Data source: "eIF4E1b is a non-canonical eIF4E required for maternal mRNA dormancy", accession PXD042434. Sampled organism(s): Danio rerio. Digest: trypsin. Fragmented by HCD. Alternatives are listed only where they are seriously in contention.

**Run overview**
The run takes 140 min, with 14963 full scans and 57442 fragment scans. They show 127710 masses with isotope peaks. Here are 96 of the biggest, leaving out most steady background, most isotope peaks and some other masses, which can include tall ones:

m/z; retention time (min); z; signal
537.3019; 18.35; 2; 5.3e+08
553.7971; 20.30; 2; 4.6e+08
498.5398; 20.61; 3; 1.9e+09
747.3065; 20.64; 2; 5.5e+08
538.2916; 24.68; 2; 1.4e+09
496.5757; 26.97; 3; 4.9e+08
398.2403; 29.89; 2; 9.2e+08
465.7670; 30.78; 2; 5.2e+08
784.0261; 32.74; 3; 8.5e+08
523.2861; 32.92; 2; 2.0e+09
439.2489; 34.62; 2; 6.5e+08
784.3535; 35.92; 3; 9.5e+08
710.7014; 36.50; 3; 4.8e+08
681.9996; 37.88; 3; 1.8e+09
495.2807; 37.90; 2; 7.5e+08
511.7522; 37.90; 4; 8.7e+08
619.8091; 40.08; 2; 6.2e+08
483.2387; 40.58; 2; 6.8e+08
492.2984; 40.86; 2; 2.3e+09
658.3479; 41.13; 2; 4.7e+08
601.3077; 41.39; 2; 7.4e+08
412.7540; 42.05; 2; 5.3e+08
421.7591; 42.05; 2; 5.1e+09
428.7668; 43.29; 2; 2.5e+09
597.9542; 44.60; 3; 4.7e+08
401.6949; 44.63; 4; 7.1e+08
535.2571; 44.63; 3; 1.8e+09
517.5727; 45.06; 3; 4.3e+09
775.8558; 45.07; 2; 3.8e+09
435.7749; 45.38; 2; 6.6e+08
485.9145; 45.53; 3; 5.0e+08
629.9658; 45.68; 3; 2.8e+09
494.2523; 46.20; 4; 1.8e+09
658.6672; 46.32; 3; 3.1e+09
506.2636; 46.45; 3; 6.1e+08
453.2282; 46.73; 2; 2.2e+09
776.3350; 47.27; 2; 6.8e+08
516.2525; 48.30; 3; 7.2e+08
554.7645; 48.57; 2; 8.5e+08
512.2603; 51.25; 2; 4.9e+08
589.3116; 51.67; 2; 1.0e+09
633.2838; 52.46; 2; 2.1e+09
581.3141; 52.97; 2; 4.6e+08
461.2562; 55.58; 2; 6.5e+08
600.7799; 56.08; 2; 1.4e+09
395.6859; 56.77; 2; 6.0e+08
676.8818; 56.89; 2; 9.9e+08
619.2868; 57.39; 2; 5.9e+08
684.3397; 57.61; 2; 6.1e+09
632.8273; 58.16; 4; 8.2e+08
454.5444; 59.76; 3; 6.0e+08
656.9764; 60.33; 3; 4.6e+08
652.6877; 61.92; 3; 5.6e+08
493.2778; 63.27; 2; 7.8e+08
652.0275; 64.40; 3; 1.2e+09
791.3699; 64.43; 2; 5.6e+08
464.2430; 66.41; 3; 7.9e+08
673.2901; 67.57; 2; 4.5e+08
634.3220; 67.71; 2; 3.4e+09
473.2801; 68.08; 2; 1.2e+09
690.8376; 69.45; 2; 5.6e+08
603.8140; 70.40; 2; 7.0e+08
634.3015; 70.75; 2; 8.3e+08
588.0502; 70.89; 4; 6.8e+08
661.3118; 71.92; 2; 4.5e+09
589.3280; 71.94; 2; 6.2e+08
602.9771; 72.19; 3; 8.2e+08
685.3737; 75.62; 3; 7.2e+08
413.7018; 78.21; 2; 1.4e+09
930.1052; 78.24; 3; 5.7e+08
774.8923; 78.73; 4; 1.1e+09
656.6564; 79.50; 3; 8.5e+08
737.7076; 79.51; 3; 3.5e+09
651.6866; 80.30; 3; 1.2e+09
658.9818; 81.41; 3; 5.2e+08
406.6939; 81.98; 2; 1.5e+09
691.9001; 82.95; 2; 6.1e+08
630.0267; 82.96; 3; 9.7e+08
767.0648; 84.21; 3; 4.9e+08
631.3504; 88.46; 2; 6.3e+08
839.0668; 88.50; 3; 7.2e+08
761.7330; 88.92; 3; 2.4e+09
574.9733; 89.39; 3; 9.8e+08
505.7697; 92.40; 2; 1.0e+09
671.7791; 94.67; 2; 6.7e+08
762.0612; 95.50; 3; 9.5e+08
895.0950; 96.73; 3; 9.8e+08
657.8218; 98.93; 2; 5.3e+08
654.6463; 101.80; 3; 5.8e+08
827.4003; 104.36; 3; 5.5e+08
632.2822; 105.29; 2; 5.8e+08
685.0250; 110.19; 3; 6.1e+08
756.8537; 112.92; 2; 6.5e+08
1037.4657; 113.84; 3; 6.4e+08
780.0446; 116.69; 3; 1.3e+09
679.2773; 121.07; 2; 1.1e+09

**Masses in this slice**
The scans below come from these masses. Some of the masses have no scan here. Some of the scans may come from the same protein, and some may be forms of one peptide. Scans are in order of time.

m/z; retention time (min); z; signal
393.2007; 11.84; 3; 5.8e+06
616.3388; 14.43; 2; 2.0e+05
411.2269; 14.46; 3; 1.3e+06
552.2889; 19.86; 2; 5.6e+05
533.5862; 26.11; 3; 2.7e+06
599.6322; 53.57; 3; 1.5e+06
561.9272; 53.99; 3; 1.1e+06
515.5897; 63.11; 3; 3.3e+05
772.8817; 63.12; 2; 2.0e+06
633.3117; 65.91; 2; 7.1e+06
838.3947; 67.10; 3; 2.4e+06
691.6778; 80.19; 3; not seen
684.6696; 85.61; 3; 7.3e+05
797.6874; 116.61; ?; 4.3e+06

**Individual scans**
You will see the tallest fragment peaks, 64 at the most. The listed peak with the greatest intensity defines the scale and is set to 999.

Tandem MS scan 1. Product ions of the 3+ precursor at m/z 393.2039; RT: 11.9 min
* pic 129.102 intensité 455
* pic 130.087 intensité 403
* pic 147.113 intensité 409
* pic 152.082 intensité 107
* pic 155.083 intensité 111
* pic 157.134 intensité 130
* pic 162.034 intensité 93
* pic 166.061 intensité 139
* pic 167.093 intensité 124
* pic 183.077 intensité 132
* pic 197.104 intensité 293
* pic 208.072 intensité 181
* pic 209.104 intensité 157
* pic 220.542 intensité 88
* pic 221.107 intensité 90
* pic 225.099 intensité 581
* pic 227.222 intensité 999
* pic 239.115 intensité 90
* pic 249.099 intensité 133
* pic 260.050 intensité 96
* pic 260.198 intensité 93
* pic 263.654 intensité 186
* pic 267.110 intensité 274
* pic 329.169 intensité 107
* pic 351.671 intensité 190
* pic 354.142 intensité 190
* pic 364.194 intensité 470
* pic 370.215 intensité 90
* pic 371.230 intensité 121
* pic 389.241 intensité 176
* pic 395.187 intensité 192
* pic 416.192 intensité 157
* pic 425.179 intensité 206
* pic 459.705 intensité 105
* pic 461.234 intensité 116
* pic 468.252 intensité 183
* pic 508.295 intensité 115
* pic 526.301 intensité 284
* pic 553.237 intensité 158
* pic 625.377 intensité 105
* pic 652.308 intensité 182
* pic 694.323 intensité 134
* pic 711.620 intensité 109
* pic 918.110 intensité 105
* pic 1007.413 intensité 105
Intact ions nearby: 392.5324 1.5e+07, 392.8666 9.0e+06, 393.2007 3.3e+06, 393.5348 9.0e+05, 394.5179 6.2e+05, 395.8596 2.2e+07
Peptide: SHEAQVHELK (firm)
Source protein: Myosin-11 isoform X1 (myh11b, A0A8M6Z539)
Fragment matches: y1-H2O 129.102 | y1-NH3 130.087 | y1 147.113 | a2 197.104 | b2 225.099 | internal HE-CO 239.115 | internal HE-H2O 249.099 | y2 260.198 | y4 2+ 263.654 | internal HE 267.110 | b3 354.142 | y9 3+ 364.194 | y3-H2O 371.230 | y3 389.241 | b7 2+ 395.187 | b4 425.179 | b8 2+ 459.705 | y8-H2O 2+ 468.252 | y4-H2O 508.295 | y4 526.301 | b5 553.237 | b6 652.308

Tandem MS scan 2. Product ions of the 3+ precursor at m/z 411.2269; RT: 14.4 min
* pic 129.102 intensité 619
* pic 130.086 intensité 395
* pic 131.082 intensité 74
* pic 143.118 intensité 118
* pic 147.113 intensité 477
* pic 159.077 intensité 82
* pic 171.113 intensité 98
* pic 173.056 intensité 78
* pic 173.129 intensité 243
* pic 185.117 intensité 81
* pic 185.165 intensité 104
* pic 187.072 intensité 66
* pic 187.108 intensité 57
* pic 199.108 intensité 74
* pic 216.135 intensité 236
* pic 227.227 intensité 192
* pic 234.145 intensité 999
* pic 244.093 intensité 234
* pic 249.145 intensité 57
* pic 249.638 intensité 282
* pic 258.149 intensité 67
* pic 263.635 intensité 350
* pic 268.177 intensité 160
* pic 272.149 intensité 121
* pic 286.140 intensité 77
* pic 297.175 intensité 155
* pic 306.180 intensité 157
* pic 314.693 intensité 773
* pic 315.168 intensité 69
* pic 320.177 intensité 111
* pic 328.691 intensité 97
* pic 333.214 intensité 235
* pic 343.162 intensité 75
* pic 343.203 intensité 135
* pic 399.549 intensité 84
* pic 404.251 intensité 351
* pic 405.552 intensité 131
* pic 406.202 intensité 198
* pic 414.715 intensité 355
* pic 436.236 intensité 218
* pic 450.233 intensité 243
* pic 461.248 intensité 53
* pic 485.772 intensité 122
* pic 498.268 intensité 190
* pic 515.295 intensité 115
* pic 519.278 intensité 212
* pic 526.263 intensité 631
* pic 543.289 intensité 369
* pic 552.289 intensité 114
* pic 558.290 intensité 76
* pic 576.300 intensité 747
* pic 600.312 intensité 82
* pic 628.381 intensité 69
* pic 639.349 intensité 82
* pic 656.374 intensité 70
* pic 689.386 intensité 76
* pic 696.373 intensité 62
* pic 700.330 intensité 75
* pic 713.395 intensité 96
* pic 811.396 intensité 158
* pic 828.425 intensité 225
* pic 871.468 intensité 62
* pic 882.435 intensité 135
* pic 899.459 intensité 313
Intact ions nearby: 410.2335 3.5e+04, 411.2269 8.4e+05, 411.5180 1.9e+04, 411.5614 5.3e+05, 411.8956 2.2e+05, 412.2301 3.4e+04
Peptide: KREELGDAVSK (firm)
Source protein: Myosin-11 isoform X1 (myh11b, A0A8M6Z539)
Fragment matches: y1-H2O 129.102 | y1-NH3 130.086 | internal LG-CO 143.118 | y1 147.113 | internal DA-CO 159.077 | internal LG 171.113 | internal GD 173.056 | internal DA 187.072 | internal VS 187.108 | y2-H2O 216.135 | y2 234.145 | internal GDA 244.093 | b4-NH3 2+ 263.635 | b2-NH3 268.177 | b4 2+ 272.149 | internal LGD 286.140 | b5-NH3 2+ 320.177 | b5 2+ 328.691 | y3 333.214 | internal GDAV 343.162 | y4 404.251 | prec-NH3 3+ 405.552 | b7-NH3 2+ 406.202 | b7 2+ 414.715 | b8 2+ 450.233 | a4 515.295 | y5 519.278 | b4-NH3 526.263 | b4 543.289 | y10 2+ 552.289 | y6-H2O 558.290 | y6 576.300 | a5 628.381 | b5-NH3 639.349 | b5 656.374 | y7 689.386 | b6-NH3 696.373 | b6 713.395 | b7-NH3 811.396 | b7 828.425 | a8 871.468 | b8-NH3 882.435 | b8 899.459

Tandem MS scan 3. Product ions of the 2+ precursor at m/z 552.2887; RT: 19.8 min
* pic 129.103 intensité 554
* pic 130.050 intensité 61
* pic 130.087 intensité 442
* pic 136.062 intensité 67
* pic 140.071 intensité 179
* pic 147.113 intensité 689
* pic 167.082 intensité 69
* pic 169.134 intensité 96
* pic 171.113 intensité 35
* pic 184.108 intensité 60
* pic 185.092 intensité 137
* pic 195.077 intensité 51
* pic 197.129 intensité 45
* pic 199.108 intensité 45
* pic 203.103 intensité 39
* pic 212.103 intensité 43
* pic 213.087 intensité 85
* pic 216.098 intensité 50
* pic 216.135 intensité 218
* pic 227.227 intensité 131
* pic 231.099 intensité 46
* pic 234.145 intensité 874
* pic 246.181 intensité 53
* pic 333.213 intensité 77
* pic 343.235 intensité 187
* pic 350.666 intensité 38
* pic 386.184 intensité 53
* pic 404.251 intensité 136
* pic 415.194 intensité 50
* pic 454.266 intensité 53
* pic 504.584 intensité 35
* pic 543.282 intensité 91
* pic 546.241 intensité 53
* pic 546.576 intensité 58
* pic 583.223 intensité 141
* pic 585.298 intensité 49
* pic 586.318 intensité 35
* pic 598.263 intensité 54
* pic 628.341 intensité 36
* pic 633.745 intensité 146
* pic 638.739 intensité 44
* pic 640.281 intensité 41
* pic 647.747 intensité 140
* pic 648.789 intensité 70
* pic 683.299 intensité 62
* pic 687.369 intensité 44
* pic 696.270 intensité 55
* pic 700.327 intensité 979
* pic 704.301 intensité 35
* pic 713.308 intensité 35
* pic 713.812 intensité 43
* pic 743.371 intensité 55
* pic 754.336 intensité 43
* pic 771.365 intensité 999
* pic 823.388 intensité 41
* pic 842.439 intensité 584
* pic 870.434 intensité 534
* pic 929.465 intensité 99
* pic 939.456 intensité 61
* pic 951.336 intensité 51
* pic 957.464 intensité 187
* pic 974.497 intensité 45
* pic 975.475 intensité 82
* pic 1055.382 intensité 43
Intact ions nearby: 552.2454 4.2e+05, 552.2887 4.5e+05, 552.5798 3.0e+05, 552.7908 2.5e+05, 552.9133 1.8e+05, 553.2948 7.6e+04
Compared with scan 2, the neutral mass is about 128.10 Da lighter. The peaks in common include scan 2's y1, y2, y3 and y4. Shifted by that mass, divided by the ion's charge: that scan's b4 to 415.194 (b3 here), b6 to 585.298 (b5 here), b7 to 700.327 (b6 here), b7 2+ to 350.666 (b6 2+ here), b8 to 771.365 (b7 here).
Peptide: REELGDAVSK (firm)
Source protein: Myosin-11 isoform X1 (myh11b, A0A8M6Z539)
Fragment matches: y1-H2O 129.103 | y1-NH3 130.087 | y1 147.113 | internal LG 171.113 | y2-H2O 216.135 | y2 234.145 | y3 333.213 | b6 2+ 350.666 | b7 2+ 386.184 | y4 404.251 | b3 415.194 | prec-H2O 2+ 543.282 | b5 585.298 | b6-NH3 683.299 | b6 700.327 | a7 743.371 | b7-NH3 754.336 | b7 771.365 | a8 842.439 | b8 870.434 | y9-H2O 929.465 | b9-H2O 939.456 | b9 957.464

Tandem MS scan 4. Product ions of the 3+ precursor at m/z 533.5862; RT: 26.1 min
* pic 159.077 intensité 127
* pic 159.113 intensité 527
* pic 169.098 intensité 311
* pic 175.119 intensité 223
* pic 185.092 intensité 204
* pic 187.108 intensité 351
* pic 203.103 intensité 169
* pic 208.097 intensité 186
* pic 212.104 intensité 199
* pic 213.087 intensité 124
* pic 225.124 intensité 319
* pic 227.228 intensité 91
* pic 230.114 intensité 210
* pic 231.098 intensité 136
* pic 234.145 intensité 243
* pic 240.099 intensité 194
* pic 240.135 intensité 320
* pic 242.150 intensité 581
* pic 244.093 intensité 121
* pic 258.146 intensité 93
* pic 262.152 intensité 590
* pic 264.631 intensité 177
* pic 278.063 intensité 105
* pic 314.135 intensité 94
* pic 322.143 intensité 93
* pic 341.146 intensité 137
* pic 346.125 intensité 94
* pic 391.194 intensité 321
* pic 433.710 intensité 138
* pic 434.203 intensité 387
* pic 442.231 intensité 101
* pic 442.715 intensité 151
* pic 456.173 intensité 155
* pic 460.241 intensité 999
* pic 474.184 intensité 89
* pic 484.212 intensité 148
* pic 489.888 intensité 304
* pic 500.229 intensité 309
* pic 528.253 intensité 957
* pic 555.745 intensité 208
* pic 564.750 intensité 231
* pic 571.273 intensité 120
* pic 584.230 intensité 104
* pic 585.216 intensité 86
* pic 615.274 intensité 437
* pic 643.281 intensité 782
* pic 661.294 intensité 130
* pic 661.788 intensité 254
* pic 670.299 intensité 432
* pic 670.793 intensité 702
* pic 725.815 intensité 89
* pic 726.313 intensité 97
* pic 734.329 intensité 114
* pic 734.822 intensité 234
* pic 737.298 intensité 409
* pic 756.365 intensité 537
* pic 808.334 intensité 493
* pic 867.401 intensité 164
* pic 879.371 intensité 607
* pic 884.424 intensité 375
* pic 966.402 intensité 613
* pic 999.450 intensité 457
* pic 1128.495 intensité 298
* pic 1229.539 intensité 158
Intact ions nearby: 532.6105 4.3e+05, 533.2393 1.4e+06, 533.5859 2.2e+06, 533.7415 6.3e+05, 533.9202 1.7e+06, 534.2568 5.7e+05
Peptide: LQQTEDQLDHESR (firm)
Source protein: Myosin-11 isoform X1 (myh11b, A0A8M6Z539)
Fragment matches: y1 175.119 | internal TE-CO 203.103 | internal QT-H2O 212.104 | internal TE-H2O 213.087 | b2-NH3 225.124 | internal QT 230.114 | internal TE 231.098 | b2 242.150 | internal DQ 244.093 | y2 262.152 | y4 2+ 264.631 | y5 2+ 322.143 | internal TED 346.125 | y3 391.194 | y7-H2O 2+ 433.710 | y7-NH3 2+ 434.203 | y7 2+ 442.715 | internal QTED 474.184 | y8 2+ 500.229 | y4 528.253 | y9-H2O 2+ 555.745 | y9 2+ 564.750 | y10 2+ 615.274 | y5 643.281 | y11-H2O 2+ 670.299 | y11-NH3 2+ 670.793 | y12-H2O 2+ 734.329 | y12-NH3 2+ 734.822 | y6 756.365 | y7-NH3 867.401 | y7 884.424 | y8 999.450 | y9 1128.495 | y10 1229.539

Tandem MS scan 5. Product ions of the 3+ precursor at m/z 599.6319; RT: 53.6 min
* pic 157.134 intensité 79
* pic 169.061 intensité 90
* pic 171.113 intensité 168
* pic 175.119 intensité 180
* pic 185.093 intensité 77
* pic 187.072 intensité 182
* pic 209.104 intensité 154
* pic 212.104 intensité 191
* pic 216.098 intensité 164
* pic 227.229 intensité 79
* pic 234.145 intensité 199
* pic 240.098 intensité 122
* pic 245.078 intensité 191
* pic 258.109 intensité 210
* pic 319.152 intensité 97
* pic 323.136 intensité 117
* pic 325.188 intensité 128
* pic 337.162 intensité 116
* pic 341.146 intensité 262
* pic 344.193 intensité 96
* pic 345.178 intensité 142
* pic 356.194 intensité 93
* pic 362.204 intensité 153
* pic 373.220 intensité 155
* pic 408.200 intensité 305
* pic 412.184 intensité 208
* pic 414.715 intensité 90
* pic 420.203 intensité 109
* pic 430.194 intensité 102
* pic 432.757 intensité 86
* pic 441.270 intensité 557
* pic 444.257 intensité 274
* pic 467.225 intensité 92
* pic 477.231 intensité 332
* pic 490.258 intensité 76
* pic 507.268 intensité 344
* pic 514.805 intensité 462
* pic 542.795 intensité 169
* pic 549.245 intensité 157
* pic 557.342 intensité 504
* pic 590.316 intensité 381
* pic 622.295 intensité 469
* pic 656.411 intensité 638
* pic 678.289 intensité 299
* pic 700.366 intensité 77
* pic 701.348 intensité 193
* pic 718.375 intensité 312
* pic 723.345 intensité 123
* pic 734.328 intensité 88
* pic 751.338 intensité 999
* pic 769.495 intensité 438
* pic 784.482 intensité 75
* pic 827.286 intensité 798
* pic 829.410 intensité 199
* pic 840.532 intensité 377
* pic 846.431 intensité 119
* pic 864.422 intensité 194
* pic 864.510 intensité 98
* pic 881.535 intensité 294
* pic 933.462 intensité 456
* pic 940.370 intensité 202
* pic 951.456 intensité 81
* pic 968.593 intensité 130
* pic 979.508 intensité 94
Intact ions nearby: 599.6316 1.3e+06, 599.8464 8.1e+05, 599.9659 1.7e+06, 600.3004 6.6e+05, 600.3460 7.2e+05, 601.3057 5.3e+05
Peptide: HAQAVDELSQQLDQSK (firm)
Source protein: Myosin-11 isoform X1 (myh11b, A0A8M6Z539)
Fragment matches: b2 209.104 | y2 234.145 | b3-H2O 319.152 | b3 337.162 | y3-H2O 344.193 | y3-NH3 345.178 | y3 362.204 | b4 408.200 | y7-H2O 2+ 414.715 | b9-H2O 2+ 467.225 | y4 477.231 | b5 507.268 | y5 590.316 | b6 622.295 | y6-H2O 700.366 | y6-NH3 701.348 | y6 718.375 | a7 723.345 | b7 751.338 | y7-NH3 829.410 | y7 846.431 | b8 864.422 | y8 933.462 | b9 951.456

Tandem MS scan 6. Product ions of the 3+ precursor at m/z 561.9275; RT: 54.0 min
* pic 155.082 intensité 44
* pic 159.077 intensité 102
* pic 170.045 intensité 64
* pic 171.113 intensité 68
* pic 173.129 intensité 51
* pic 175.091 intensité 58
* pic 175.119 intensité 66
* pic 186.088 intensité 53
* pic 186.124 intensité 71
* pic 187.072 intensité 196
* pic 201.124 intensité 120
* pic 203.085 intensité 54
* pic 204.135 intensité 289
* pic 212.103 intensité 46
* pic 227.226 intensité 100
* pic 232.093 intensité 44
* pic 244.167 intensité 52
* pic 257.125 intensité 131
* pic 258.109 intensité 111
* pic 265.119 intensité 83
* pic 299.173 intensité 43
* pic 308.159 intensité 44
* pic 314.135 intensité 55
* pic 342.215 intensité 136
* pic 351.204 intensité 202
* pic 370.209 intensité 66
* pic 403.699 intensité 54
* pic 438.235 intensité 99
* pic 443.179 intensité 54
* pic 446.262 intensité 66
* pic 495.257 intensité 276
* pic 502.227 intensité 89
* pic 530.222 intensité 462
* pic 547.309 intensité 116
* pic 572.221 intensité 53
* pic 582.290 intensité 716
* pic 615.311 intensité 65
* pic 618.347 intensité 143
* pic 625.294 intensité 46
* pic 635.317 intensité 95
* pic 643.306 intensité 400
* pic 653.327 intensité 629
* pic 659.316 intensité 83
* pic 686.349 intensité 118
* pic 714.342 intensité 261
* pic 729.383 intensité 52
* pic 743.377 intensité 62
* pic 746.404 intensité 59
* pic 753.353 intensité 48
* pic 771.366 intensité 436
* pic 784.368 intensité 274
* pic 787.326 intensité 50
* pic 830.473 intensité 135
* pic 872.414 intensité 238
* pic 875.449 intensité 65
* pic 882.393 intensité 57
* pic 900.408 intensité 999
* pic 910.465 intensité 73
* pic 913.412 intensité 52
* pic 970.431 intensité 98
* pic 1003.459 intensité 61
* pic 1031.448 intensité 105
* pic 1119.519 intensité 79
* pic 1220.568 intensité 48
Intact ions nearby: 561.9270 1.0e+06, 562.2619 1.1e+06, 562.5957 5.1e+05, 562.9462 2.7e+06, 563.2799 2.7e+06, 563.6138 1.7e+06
Peptide: ERDEIAGEMASGSFGK (firm)
Source protein: Myosin-11 isoform X1 (myh11b, A0A8M6Z539)
Fragment matches: internal AS 159.077 | internal MA-CO 175.091 | y2-H2O 186.124 | internal GE 187.072 | internal MA 203.085 | y2 204.135 | internal SGS 232.093 | internal AGE 258.109 | y3 351.204 | y4 438.235 | y5 495.257 | a4 502.227 | b4 530.222 | y6 582.290 | a5 615.311 | b5-H2O 625.294 | y7-H2O 635.317 | b5 643.306 | y7 653.327 | a6 686.349 | b6 714.342 | b7-H2O 753.353 | b7 771.366 | y8 784.368 | a8 872.414 | b8-H2O 882.393 | b8 900.408 | y9 913.412 | y10 970.431 | a9 1003.459 | b9 1031.448

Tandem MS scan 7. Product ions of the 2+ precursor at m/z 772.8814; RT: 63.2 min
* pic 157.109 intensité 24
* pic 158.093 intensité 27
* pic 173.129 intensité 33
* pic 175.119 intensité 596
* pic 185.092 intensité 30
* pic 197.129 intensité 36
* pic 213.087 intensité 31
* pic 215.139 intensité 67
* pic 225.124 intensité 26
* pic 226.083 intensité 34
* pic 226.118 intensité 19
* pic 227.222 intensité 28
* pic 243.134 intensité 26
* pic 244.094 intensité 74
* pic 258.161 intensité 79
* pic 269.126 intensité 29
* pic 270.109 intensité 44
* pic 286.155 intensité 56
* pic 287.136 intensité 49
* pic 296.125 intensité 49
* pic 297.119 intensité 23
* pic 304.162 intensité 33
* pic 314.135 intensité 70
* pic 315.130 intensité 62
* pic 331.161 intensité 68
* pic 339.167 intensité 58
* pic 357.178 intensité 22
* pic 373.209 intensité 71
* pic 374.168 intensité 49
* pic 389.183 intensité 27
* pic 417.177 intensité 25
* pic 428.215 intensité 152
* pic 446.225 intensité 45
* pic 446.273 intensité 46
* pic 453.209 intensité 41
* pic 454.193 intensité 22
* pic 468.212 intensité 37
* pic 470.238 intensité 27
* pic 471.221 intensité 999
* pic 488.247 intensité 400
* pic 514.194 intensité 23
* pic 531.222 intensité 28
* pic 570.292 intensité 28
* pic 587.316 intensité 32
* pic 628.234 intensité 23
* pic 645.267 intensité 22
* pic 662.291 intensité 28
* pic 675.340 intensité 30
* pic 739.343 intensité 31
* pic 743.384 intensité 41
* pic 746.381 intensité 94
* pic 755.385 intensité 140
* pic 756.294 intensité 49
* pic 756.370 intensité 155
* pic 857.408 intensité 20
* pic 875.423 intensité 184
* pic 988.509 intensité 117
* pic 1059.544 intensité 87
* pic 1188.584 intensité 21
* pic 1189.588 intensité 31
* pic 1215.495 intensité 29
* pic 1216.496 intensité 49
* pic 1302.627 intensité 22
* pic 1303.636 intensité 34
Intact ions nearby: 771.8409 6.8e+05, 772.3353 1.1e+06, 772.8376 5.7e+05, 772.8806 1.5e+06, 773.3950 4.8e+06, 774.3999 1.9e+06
Peptide: ELNEAIEANDALSR (firm)
Source protein: Myosin-11 isoform X1 (myh11b, A0A8M6Z539)
Fragment matches: y1-H2O 157.109 | y1-NH3 158.093 | y1 175.119 | a2 215.139 | b2-H2O 225.124 | b2 243.134 | internal NEA-H2O 297.119 | internal NEA 315.130 | b3-H2O 339.167 | b3 357.178 | internal LNEA 428.215 | y4 446.273 | b4-H2O 468.212 | y6 675.340 | y7 746.381 | y8-H2O 857.408 | y8 875.423 | y9 988.509 | y10 1059.544 | y11 1188.584 | y11 M+1 1189.588 | y12 1302.627 | y12 M+1 1303.636

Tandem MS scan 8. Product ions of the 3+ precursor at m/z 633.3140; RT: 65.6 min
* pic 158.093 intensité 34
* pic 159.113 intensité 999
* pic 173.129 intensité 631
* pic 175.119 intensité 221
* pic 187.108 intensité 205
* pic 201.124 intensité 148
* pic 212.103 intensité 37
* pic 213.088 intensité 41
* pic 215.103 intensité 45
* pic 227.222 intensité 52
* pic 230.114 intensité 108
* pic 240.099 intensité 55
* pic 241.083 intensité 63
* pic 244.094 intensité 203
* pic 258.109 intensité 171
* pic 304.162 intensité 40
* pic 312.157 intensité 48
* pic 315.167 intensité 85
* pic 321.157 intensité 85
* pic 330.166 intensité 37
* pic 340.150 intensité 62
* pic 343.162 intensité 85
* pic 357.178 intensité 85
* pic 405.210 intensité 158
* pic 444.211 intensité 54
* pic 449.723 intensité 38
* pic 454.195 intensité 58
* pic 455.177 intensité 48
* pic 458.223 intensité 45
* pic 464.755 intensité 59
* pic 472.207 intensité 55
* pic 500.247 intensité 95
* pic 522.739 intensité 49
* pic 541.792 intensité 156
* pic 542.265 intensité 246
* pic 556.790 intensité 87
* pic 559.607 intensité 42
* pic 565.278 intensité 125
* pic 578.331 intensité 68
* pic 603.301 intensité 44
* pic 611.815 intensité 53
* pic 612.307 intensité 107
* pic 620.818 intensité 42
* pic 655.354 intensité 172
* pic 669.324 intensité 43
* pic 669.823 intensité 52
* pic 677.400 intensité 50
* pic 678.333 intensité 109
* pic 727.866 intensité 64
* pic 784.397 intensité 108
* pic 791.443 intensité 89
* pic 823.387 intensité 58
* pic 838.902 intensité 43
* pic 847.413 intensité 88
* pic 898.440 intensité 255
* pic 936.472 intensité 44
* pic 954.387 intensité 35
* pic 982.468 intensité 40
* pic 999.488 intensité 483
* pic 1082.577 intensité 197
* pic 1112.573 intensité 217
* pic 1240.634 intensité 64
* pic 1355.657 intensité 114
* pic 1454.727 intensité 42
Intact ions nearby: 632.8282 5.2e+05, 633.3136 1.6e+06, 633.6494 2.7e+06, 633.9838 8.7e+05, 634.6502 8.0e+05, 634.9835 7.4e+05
Peptide: SVQEVDQLTNELHTER (firm)
Source protein: Myosin-11 isoform X1 (myh11b, A0A8M6Z539)
Fragment matches: y1-NH3 158.093 | a2 159.113 | y1 175.119 | b2 187.108 | internal VD 215.103 | internal QE-CO 230.114 | internal QE-H2O 240.099 | internal DQ 244.094 | internal QE 258.109 | y2 304.162 | b3 315.167 | internal VDQ 343.162 | internal VQE 357.178 | y3 405.210 | b4 444.211 | y7 2+ 449.723 | internal DQLT 458.223 | internal QEVD 472.207 | y8 2+ 500.247 | y4 542.265 | y9 2+ 556.790 | y10-H2O 2+ 611.815 | y10-NH3 2+ 612.307 | y10 2+ 620.818 | y5 655.354 | y11-H2O 2+ 669.324 | y11-NH3 2+ 669.823 | y11 2+ 678.333 | y12 2+ 727.866 | y6 784.397 | y14-H2O 2+ 847.413 | y7 898.440 | y8 999.488 | y9 1112.573 | y10 1240.634 | y11 1355.657 | y12 1454.727
Likely interfering peptide: SIEMHHQGLQTALPGHNVGFNIK, 4+, precursor 632.83. Ions: b2 201.124 | b3 330.166 | y5 578.331 | y6 677.400 | y7 791.443 | y10 1082.577

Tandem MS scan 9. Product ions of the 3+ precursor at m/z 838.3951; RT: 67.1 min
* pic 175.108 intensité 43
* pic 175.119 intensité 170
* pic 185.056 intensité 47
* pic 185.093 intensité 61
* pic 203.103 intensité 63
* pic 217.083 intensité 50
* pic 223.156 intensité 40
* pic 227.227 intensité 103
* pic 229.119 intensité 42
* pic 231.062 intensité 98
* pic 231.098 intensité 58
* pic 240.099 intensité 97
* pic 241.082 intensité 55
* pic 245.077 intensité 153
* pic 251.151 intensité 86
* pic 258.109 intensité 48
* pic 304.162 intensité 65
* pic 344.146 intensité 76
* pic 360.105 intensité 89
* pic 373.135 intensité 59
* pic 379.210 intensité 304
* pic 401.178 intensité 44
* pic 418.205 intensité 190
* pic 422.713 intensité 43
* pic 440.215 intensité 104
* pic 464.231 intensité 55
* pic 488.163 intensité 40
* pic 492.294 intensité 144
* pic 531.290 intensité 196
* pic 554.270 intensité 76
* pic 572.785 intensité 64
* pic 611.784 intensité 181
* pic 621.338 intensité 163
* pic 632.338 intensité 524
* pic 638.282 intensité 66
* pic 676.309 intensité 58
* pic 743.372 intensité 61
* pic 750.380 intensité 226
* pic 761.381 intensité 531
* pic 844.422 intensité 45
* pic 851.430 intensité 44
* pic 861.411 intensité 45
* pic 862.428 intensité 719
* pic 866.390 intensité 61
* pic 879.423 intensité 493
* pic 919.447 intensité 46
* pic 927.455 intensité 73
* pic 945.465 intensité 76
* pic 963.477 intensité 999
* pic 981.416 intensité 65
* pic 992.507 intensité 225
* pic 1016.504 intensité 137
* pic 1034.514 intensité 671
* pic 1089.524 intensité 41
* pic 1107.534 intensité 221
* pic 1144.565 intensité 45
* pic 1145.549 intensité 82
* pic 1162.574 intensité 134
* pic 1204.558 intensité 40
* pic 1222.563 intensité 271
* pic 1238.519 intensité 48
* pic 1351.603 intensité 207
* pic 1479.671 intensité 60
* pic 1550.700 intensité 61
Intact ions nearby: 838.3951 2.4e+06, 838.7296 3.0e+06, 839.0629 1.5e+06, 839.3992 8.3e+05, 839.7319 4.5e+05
Peptide: IQHLEEELDDEQATTETLNER (firm)
Source protein: Myosin-11 isoform X1 (myh11b, A0A8M6Z539)
Fragment matches: internal TT-CO 175.108 | y1 175.119 | internal TT-H2O 185.093 | internal TT 203.103 | internal DE-CO 217.083 | internal HL-CO 223.156 | internal LD 229.119 | internal DD 231.062 | internal TE 231.098 | internal EQ-H2O 240.099 | internal DE 245.077 | internal HL 251.151 | internal EQ 258.109 | y2 304.162 | internal LDD 344.146 | internal DDE 360.105 | internal DEQ 373.135 | b3 379.210 | y3-NH3 401.178 | y3 418.205 | y7-H2O 2+ 422.713 | b7 2+ 440.215 | internal DDEQ 488.163 | b4 492.294 | y4 531.290 | b9 2+ 554.270 | y10-H2O 2+ 572.785 | b10 2+ 611.784 | b5 621.338 | y5 632.338 | b11 2+ 676.309 | y6-H2O 743.372 | b6 750.380 | y6 761.381 | y7-H2O 844.422 | a7 851.430 | b7-H2O 861.411 | y7 862.428 | b7 879.423 | y8-H2O 945.465 | y8 963.477 | b8 992.507 | y9-H2O 1016.504 | y9 1034.514 | b9-H2O 1089.524 | b9 1107.534 | y10-H2O 1144.565 | y10-NH3 1145.549 | y10 1162.574 | b10-H2O 1204.558 | b10 1222.563 | b11 1351.603 | b12 1479.671 | b13 1550.700

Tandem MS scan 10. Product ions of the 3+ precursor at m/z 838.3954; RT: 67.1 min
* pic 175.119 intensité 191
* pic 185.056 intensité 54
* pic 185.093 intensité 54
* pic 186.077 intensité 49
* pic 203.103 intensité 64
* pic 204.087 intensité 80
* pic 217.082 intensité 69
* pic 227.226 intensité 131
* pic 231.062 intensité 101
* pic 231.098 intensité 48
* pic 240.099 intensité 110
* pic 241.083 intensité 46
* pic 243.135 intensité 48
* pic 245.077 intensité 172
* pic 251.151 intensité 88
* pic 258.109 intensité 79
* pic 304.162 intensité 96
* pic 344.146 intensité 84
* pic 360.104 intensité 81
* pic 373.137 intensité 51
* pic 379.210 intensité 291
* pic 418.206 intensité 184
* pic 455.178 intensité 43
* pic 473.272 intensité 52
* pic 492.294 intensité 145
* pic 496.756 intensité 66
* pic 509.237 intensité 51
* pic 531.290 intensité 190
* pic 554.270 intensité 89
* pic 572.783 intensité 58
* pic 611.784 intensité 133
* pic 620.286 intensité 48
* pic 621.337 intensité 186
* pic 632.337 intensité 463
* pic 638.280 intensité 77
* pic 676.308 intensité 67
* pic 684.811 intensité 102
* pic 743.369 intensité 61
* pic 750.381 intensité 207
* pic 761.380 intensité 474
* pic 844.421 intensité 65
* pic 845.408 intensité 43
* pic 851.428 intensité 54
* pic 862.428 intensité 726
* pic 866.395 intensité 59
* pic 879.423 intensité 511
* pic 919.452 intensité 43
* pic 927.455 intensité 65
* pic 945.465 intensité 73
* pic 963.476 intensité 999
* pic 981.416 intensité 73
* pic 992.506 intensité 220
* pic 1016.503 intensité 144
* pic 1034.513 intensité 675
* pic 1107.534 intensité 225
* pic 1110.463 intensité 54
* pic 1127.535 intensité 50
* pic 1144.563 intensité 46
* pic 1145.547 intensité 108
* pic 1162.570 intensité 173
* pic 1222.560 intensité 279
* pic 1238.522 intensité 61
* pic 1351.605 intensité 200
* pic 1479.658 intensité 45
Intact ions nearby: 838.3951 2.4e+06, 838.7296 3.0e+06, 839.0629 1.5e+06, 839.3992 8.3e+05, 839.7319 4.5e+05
The same precursor as scan 9 and at about the same time. The peaks in common include that scan's y3, y4, y5, y6, y7, y8, y9 and y10.
Peptide: IQHLEEELDDEQATTETLNER (firm)
Source protein: Myosin-11 isoform X1 (myh11b, A0A8M6Z539)
Fragment matches: y1 175.119 | internal TT-H2O 185.093 | internal TT 203.103 | internal DE-CO 217.082 | internal DD 231.062 | internal TE 231.098 | internal EQ-H2O 240.099 | internal LE 243.135 | internal DE 245.077 | internal HL 251.151 | internal EQ 258.109 | y2 304.162 | internal LDD 344.146 | internal DDE 360.104 | internal DEQ 373.137 | b3 379.210 | y3 418.206 | b4 492.294 | b8 2+ 496.756 | internal HLEE 509.237 | y4 531.290 | b9 2+ 554.270 | y10-H2O 2+ 572.783 | b10 2+ 611.784 | b5 621.337 | y5 632.337 | b11 2+ 676.308 | y6-H2O 743.369 | b6 750.381 | y6 761.380 | y7-H2O 844.421 | y7-NH3 845.408 | a7 851.428 | y7 862.428 | b7 879.423 | y8-H2O 945.465 | y8 963.476 | b8 992.506 | y9-H2O 1016.503 | y9 1034.513 | b9 1107.534 | y10-H2O 1144.563 | y10-NH3 1145.547 | y10 1162.570 | b10 1222.560 | b11 1351.605 | b12 1479.658

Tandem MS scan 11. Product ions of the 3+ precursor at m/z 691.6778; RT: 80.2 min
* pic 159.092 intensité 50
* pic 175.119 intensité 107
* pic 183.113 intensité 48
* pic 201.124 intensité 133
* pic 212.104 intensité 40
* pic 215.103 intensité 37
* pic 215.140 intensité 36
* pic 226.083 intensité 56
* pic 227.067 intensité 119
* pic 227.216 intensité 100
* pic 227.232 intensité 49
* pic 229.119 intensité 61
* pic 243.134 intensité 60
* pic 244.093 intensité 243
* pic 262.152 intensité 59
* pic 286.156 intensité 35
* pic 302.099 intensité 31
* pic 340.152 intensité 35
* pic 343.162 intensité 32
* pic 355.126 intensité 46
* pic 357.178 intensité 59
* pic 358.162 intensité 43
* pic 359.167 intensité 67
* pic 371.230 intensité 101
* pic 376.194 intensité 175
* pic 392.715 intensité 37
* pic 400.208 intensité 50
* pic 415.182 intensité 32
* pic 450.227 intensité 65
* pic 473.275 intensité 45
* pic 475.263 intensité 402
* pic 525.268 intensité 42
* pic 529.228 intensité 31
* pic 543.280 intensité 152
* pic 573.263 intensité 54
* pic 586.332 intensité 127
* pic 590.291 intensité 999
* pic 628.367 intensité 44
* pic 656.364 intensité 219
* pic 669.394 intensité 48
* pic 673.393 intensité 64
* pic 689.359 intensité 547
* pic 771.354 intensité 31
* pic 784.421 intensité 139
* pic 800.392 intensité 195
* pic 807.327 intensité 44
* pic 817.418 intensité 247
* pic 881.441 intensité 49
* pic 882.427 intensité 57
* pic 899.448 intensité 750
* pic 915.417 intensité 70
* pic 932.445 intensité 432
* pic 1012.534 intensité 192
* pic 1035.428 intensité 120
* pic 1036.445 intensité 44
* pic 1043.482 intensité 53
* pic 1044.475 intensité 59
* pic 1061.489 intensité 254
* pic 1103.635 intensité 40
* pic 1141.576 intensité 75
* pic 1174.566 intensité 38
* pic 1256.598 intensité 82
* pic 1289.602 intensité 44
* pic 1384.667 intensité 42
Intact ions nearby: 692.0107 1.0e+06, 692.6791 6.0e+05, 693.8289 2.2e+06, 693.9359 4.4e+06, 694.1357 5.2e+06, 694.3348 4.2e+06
Peptide: KLEGDLQDLEDQVDVNSR (firm)
Source protein: Myosin-11 isoform X1 (myh11b, A0A8M6Z539)
Fragment matches: y1 175.119 | internal DL-CO 201.124 | internal VD 215.103 | internal LE-CO 215.140 | internal DL 229.119 | internal LE 243.134 | internal QD 244.093 | y2 262.152 | internal EGD 302.099 | internal DLE-H2O 340.152 | internal DQV 343.162 | internal DLQ 357.178 | internal DLE 358.162 | y3-NH3 359.167 | b3 371.230 | y3 376.194 | b7 2+ 392.715 | y7-H2O 2+ 400.208 | internal LEGD 415.182 | b8 2+ 450.227 | y4 475.263 | b5-H2O 525.268 | b5 543.280 | y5-NH3 573.263 | y5 590.291 | a6 628.367 | b6 656.364 | y6 689.359 | b7 784.421 | y7-NH3 800.392 | y7 817.418 | b8-H2O 881.441 | b8-NH3 882.427 | b8 899.448 | y8-NH3 915.417 | y8 932.445 | b9 1012.534 | y9-H2O 1043.482 | y9 1061.489 | b10 1141.576 | y10 1174.566 | b11 1256.598 | y11 1289.602 | b12 1384.667

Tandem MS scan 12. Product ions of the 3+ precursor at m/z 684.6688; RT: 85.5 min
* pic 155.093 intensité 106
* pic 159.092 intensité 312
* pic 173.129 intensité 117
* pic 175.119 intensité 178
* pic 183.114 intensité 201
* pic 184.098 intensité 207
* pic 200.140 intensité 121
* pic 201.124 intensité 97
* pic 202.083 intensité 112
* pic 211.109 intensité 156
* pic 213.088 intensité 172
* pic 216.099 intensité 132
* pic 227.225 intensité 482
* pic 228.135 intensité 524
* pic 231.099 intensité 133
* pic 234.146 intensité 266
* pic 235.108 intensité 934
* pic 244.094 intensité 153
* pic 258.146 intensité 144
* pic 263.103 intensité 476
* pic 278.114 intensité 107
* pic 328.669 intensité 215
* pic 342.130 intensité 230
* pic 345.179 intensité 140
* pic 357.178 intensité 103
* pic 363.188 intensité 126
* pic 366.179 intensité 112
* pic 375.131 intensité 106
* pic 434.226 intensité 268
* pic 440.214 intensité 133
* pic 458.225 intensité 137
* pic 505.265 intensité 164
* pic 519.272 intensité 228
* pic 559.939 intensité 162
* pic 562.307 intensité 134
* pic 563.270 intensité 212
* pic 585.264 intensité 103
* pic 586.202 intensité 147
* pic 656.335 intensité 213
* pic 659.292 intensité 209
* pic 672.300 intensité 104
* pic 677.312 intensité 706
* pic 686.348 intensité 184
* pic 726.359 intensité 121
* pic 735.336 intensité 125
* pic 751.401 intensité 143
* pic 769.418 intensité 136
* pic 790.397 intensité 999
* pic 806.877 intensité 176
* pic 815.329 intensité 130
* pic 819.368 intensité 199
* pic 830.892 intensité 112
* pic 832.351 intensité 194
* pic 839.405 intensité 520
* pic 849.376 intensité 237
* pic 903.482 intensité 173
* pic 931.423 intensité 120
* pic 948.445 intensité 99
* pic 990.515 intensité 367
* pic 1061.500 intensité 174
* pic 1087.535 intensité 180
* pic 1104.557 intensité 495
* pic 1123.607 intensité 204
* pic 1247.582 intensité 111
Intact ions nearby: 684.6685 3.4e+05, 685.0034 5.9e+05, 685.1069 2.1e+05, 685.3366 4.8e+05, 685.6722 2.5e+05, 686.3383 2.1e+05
Peptide: LNTEYNNVNSILNEAESK (firm)
Source protein: Myosin-11 isoform X1 (myh11b, A0A8M6Z539)
Fragment matches: internal SI-CO 173.129 | internal SI-H2O 183.114 | a2 200.140 | internal SI 201.124 | internal NS 202.083 | b2-NH3 211.109 | internal TE-H2O 213.088 | internal NT 216.099 | b2 228.135 | internal TE 231.099 | y2 234.146 | internal NE 244.094 | internal YN 278.114 | y3-H2O 345.179 | internal LNE 357.178 | y3 363.188 | y4 434.226 | b4-H2O 440.214 | b4 458.225 | y5 563.270 | y6 677.312 | b6 735.336 | y7 790.397 | b7-NH3 832.351 | b7 849.376 | y8 903.482 | b8-NH3 931.423 | b8 948.445 | y9 990.515 | y10-NH3 1087.535 | y10 1104.557

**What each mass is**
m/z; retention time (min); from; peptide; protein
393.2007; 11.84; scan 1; SHEAQVHELK; myh11b
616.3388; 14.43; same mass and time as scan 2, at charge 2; KREELGDAVSK; myh11b
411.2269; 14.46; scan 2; KREELGDAVSK; myh11b
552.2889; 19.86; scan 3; REELGDAVSK; myh11b
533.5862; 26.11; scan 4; LQQTEDQLDHESR; myh11b
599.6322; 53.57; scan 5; HAQAVDELSQQLDQSK; myh11b
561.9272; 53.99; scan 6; ERDEIAGEMASGSFGK; myh11b
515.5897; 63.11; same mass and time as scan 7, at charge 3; ELNEAIEANDALSR; myh11b
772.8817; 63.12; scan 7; ELNEAIEANDALSR; myh11b
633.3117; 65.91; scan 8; SVQEVDQLTNELHTER; myh11b
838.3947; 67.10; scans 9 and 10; IQHLEEELDDEQATTETLNER; myh11b
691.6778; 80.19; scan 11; KLEGDLQDLEDQVDVNSR; myh11b
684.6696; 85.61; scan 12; LNTEYNNVNSILNEAESK; myh11b
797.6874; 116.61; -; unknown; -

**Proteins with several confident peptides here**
- Scans 1, 2, 3, 4, 5, 6, 7, 8, 9, 10, 11 and 12: 11 peptides of Myosin-11 isoform X1 (myh11b, A0A8M6Z539). These scans cover residues 1206-1215, 1218-1233, 1291-1319, 1636-1653, 1724-1739, 1753-1773, 1777-1792, 1838-1850 and 1921-1934 of its 2005 residues.